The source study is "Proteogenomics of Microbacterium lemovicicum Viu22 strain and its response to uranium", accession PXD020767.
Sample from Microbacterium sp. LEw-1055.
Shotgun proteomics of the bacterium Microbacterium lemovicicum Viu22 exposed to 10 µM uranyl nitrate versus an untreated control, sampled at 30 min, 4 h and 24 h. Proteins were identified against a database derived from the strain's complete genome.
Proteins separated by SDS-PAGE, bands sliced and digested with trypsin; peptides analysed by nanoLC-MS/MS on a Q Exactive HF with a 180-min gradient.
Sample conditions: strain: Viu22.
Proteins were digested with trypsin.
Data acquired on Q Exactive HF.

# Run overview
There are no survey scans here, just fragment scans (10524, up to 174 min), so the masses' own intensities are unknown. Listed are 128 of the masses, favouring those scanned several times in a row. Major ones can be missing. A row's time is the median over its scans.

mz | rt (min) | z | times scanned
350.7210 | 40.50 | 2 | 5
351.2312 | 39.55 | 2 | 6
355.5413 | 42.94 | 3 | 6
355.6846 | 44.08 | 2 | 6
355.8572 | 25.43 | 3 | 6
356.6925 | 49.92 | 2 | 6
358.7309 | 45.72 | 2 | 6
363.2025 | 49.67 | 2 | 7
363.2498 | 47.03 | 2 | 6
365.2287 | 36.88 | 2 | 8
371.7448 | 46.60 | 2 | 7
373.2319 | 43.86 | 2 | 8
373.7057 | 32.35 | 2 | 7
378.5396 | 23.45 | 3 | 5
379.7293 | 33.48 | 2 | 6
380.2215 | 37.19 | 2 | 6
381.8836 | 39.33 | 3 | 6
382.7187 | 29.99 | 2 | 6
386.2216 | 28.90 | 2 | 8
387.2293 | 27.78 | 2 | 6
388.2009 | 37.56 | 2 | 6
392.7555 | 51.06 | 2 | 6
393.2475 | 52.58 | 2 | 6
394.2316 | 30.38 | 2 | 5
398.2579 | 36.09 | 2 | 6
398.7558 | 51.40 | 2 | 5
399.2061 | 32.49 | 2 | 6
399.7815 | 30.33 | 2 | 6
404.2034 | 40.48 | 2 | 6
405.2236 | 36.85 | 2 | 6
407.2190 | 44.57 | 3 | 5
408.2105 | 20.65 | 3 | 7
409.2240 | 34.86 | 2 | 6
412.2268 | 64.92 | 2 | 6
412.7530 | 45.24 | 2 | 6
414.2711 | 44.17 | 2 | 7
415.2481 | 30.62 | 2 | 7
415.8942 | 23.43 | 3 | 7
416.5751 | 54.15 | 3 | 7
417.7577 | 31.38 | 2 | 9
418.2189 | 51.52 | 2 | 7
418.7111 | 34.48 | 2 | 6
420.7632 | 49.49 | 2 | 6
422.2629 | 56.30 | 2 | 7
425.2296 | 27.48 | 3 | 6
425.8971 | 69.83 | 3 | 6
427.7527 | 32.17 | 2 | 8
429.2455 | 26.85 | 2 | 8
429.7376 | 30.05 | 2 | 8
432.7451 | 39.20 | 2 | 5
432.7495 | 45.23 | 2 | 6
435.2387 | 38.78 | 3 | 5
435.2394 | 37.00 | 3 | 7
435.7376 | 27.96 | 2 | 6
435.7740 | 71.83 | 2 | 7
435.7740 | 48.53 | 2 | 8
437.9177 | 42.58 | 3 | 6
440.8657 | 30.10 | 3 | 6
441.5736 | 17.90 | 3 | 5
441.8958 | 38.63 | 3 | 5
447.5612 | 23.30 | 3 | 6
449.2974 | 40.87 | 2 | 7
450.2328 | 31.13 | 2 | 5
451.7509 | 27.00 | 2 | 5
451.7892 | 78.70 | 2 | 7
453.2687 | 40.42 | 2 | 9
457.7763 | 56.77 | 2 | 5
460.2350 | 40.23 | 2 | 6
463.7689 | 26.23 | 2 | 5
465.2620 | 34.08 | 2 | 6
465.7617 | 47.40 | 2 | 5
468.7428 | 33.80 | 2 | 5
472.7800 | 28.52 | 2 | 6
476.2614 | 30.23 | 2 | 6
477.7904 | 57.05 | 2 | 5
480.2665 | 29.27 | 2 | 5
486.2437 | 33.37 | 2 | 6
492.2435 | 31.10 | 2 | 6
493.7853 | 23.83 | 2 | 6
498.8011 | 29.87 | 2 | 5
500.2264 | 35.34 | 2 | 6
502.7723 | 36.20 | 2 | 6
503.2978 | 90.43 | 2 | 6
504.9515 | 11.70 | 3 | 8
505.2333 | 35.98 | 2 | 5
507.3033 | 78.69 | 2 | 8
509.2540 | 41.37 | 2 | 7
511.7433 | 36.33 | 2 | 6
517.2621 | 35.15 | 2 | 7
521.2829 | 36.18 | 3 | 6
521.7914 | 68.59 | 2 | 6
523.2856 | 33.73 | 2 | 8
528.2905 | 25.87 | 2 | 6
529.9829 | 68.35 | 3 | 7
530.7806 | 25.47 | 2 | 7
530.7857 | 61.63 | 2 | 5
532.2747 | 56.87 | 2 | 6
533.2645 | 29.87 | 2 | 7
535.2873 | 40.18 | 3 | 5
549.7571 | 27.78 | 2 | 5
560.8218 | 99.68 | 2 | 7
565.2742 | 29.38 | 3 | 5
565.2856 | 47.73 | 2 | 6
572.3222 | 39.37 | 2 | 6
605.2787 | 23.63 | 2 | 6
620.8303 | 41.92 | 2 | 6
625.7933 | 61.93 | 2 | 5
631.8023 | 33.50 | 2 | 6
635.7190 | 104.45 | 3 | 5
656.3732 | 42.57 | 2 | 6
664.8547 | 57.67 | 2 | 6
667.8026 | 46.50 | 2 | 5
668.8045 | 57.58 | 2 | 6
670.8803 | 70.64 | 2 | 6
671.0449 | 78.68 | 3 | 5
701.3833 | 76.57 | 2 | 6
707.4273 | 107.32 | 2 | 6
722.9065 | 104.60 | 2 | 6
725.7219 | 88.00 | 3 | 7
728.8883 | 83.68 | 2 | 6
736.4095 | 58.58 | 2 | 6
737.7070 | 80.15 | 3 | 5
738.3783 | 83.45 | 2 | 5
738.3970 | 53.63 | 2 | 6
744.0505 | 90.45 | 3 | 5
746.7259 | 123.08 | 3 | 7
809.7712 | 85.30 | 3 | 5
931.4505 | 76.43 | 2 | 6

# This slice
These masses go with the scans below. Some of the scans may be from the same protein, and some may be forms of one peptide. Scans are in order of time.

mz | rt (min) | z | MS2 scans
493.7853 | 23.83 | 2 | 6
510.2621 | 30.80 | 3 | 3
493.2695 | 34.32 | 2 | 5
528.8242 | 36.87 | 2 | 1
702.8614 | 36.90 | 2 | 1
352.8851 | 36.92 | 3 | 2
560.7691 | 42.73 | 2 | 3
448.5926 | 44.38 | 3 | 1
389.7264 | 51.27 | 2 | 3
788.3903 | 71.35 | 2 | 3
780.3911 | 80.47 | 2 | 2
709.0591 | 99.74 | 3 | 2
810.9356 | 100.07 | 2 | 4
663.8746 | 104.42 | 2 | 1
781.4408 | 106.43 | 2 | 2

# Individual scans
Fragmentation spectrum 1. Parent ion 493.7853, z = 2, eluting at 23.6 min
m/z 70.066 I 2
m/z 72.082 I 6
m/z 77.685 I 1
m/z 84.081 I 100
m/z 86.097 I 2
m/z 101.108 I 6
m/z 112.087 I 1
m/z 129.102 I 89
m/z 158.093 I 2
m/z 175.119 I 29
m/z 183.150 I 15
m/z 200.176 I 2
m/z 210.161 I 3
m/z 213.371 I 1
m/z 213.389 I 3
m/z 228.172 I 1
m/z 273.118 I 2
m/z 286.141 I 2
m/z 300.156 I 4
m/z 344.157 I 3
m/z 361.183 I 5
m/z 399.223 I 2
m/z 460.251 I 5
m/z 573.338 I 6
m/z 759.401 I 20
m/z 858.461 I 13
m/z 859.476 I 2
ID: KVGELVADR (prob. 0.99)
Peak labels:
84.08 imm. K-NH3
175.12 y1
759.40 y7
858.46 y8
573.34 y5
101.11 a1
72.08 imm. V
361.18 y3
460.25 y4
300.16 GEL internal
210.16 b2-H2O
344.16 y3-NH3
200.18 a2
286.14 VGE internal
273.12 y2-NH3
399.22 VGEL internal
86.10 imm. L/I
158.09 y1-NH3
112.09 imm. R-NH3
228.17 b2

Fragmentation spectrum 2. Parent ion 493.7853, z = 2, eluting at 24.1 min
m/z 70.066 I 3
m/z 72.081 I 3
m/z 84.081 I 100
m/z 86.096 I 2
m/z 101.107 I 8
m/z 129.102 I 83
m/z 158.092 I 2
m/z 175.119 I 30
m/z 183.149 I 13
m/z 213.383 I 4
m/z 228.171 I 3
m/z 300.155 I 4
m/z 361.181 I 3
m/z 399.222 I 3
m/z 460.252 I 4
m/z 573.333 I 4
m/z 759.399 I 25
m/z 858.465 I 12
The same precursor as scan 1. Shared peaks include that scan's b2, y1, y3, y4, y5, y7 and y8.
ID: KVGELVADR (prob. 0.99)
Peak labels:
84.08 imm. K-NH3
175.12 y1
759.40 y7
858.47 y8
101.11 a1
573.33 y5
460.25 y4
300.16 GEL internal
72.08 imm. V
399.22 VGEL internal
228.17 b2
361.18 y3
158.09 y1-NH3
86.10 imm. L/I

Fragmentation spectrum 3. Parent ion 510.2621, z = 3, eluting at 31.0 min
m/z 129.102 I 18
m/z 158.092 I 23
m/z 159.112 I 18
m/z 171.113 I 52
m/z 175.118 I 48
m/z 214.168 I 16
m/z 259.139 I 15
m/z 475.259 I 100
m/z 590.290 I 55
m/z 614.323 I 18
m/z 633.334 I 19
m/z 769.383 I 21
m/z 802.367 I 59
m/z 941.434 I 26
ID: IGDSVVRPDDAQTR (prob. 0.90)
Source protein: Large ribosomal subunit protein uL30 (rpmD, A0A147F4V7, Microbacterium testaceum)
Peak labels:
475.26 y4
802.37 y7
590.29 y5
171.11 b2
175.12 y1
941.43 y8-NH3
158.09 y1-NH3
259.14 y2-NH3

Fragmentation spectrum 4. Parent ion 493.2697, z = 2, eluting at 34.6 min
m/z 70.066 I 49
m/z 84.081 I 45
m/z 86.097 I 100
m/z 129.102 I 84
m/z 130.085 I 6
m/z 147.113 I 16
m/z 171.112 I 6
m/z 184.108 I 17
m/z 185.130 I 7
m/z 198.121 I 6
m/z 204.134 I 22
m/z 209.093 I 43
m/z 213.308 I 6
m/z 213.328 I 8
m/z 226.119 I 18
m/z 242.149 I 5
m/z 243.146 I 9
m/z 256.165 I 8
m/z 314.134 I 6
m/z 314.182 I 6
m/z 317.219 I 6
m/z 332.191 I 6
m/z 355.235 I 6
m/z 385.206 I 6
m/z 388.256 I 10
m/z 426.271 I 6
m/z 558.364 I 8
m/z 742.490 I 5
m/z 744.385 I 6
ID: no peptide assigned

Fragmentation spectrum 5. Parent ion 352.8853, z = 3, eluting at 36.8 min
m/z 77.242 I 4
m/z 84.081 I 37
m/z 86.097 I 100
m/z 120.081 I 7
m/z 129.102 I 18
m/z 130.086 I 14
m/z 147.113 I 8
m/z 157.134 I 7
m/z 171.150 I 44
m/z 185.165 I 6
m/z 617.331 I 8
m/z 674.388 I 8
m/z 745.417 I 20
ID: VVLAERLEK (prob. 0.90)
Source protein: Ribosome-binding factor A (rbfA, A0A4Y3QIW7, Microbacterium testaceum)
Peak labels:
86.10 imm. L/I
171.15 a2
84.08 imm. K-NH3
745.42 y6
129.10 y1-H2O
130.09 y1-NH3
147.11 y1
674.39 y5

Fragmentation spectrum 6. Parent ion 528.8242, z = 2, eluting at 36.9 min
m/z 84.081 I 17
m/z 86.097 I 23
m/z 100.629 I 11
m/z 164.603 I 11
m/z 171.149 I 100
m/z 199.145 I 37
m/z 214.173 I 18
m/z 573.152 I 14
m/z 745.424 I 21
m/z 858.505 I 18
ID: VVLAERLEK (prob. 0.90)
Source protein: Ribosome-binding factor A (rbfA, A0A4Y3QIW7, Microbacterium testaceum)
Peak labels:
171.15 a2
199.15 b2
86.10 imm. L/I
745.42 y6
858.51 y7
84.08 imm. K-NH3

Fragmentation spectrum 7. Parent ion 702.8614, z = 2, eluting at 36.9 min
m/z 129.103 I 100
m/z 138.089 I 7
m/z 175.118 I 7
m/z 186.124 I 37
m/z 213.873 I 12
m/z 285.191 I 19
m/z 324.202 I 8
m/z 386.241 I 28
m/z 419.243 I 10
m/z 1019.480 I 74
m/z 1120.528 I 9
ID: VGKTPSETADLMR (prob. 0.90)
Source protein: a variant or close relative of Succinate--CoA ligase [ADP-forming] subunit alpha (sucD, A0A4Y3QIE1, Microbacterium testaceum)
Peak labels:
129.10 a2
1019.48 y9
186.12 GK internal
386.24 b4
285.19 b3
419.24 y3
1120.53 y10
175.12 y1

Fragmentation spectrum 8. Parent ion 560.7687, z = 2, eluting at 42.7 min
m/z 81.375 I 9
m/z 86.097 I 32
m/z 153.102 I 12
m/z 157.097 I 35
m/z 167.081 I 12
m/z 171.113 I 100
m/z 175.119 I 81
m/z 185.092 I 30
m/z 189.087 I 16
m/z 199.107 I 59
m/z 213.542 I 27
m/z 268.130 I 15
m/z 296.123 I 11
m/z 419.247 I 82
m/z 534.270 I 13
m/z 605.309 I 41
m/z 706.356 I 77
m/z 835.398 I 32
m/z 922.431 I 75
ID: TPSETADLMR (prob. 0.99)
Source protein: a variant or close relative of Succinate--CoA ligase [ADP-forming] subunit alpha (sucD, A0A4Y3QIE1, Microbacterium testaceum)
Peak labels:
171.11 a2
419.25 y3
175.12 y1
706.36 y6
922.43 y8
199.11 b2
605.31 y5
157.10 PS-CO internal
835.40 y7
86.10 imm. L/I
185.09 PS internal
268.13 b3-H2O
534.27 y4
167.08 PS-H2O internal

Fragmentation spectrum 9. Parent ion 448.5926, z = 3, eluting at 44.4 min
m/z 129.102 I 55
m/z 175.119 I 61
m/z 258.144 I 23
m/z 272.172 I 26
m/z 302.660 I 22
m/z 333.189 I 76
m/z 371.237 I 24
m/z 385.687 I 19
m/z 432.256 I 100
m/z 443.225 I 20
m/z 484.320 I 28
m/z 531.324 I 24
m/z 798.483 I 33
ID: SGIIKDGAAVVSAR (prob. 0.90)
Peak labels:
432.26 y4
333.19 y3
175.12 y1
531.32 y5
258.14 b3

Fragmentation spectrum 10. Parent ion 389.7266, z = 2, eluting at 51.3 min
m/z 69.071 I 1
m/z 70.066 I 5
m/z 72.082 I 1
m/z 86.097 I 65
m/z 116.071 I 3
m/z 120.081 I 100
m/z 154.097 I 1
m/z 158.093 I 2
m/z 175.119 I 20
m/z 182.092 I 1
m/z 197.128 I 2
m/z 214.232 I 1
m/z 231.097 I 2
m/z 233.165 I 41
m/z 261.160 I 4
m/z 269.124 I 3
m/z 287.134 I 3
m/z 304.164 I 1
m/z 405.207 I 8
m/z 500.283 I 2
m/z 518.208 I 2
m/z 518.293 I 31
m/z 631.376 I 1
ID: unidentified

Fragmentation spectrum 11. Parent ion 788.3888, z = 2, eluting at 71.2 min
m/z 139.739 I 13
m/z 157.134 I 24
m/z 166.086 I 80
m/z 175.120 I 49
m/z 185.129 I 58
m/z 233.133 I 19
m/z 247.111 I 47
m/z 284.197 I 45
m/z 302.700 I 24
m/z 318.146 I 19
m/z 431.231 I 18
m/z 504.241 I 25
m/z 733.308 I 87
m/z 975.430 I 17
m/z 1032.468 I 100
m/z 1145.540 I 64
ID: AIVM[Oxidation]IGEIGGDAEER (prob. 0.99)
Source protein: Succinate--CoA ligase [ADP-forming] subunit alpha (sucD, A0A4Y3QIE1, Microbacterium testaceum)
Peak labels:
1032.47 y10
733.31 y7
1145.54 y11
185.13 b2
175.12 y1
247.11 VM[Oxidation] internal
284.20 b3
504.24 y4
157.13 a2
318.15 M[Oxidation]IG internal
431.23 b4
975.43 y9

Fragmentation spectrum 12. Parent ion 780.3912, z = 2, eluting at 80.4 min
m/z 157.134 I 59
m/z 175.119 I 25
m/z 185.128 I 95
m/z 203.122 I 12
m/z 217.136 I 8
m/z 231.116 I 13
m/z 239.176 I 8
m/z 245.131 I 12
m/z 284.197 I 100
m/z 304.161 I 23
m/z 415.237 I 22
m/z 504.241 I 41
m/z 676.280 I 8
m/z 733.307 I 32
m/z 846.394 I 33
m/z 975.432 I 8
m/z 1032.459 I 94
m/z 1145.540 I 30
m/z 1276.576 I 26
Against scan 11, this peptide measures about 16.00 Da lighter. Recurring here: scan 11's b2, b3, y1, y4, y7, y9, y10 and y11. Moved by the same mass: that scan's b4 to 415.24.
ID: AIVMIGEIGGDAEER (prob. 0.99)
Source protein: Succinate--CoA ligase [ADP-forming] subunit alpha (sucD, A0A4Y3QIE1, Microbacterium testaceum)
Peak labels:
284.20 b3
185.13 b2
1032.46 y10
157.13 a2
504.24 y4
846.39 y8
733.31 y7
1145.54 y11
1276.58 y12
175.12 y1
304.16 y2
415.24 b4
231.12 VM internal
245.13 MI internal
203.12 VM-CO internal
975.43 y9
217.14 MI-CO internal

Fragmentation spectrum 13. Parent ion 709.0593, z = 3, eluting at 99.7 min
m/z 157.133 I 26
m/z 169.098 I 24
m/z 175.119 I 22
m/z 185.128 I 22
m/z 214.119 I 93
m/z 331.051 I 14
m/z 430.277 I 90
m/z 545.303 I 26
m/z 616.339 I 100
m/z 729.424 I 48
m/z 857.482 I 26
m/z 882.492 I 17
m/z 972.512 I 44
ID: AAALANKELGTLDGAIADAIAR (prob. 0.90)
Peak labels:
616.34 y6
214.12 b3
430.28 y4
729.42 y7
972.51 y10
857.48 y9
545.30 y5
157.13 AL-CO internal
185.13 AL internal
175.12 y1

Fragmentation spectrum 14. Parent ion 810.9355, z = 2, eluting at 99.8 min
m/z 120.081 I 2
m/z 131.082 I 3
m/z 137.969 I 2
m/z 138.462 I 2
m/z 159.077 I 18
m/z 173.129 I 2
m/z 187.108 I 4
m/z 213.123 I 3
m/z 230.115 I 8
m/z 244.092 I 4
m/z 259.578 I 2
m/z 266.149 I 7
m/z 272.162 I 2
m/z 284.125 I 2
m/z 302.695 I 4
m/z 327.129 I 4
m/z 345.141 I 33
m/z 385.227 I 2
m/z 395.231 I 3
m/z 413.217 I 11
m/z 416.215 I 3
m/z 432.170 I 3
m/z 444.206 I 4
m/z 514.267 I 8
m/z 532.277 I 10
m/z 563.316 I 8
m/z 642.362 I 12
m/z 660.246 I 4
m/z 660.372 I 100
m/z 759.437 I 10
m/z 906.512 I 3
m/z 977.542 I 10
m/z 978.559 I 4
ID: TGADVSIAFVPPAFTK (prob. 0.99)
Source protein: Succinate--CoA ligase [ADP-forming] subunit alpha (sucD, A0A4Y3QIE1, Microbacterium testaceum)
Peak labels:
660.37 y6
345.14 b4
159.08 b2
642.36 y6-H2O
413.22 PPAF internal
977.54 y9
759.44 y7
230.12 b3
563.32 y5
514.27 PPAFT internal
266.15 PPA internal
244.09 GAD internal
444.21 b5
187.11 VS internal
327.13 b4-H2O
906.51 y8
131.08 a2
416.22 a5
395.23 y3
272.16 SIA internal
120.08 imm. F

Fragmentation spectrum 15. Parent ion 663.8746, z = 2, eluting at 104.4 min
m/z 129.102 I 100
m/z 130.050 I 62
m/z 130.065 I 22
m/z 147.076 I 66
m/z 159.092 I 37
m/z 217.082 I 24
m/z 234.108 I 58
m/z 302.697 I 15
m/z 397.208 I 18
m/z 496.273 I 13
ID: KLPGLEVLGWSQ (prob. 0.60); or anything else (prob. 0.40)
Peak labels:
147.08 y1
130.05 y1-NH3
234.11 y2
159.09 imm. W
217.08 y2-NH3
397.21 PGLE internal
496.27 PGLEV internal

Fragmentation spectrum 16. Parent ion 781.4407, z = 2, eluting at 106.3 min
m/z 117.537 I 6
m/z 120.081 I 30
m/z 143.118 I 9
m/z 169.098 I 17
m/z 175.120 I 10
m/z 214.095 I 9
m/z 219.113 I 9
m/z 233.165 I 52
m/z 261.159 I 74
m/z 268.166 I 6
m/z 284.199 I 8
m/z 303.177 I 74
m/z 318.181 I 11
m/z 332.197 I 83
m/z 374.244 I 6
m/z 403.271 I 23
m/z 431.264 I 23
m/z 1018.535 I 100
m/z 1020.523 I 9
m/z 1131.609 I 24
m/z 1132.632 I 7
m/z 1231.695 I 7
ID: LFAVLPAVVAYDQR (prob. 0.90)
Peak labels:
1018.54 y9
332.20 b3
261.16 b2
303.18 y2
233.17 a2
120.08 imm. F
1131.61 y10
431.26 b4
403.27 a4
169.10 PA internal
318.18 FAV internal
175.12 y1
219.11 FA internal
284.20 AVL internal
268.17 PAV internal

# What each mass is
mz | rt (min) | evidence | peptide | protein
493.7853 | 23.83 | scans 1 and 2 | KVGELVADR | -
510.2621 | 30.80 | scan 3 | IGDSVVRPDDAQTR | rpmD
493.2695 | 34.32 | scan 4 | unassigned | -
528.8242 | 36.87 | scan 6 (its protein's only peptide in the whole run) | VVLAERLEK | rbfA (rests on one peptide)
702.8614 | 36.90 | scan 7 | VGKTPSETADLMR | a variant or close relative of sucD
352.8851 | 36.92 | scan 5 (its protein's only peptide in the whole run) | VVLAERLEK | rbfA (rests on one peptide)
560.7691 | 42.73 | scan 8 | TPSETADLMR | a variant or close relative of sucD
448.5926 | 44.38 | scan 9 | SGIIKDGAAVVSAR | -
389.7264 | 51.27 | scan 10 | unassigned | -
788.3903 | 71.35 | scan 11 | AIVM[Oxidation]IGEIGGDAEER | sucD
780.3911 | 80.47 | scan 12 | AIVMIGEIGGDAEER | sucD
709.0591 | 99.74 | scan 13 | AAALANKELGTLDGAIADAIAR | -
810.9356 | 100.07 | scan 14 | TGADVSIAFVPPAFTK | sucD
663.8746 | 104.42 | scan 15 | KLPGLEVLGWSQ (uncertain) | -
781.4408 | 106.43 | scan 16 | LFAVLPAVVAYDQR | -

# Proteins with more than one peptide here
- Scans 7, 8, 11, 12 and 14: 4 peptides of Succinate--CoA ligase [ADP-forming] subunit alpha (sucD, A0A4Y3QIE1, Microbacterium testaceum) or of its close relatives.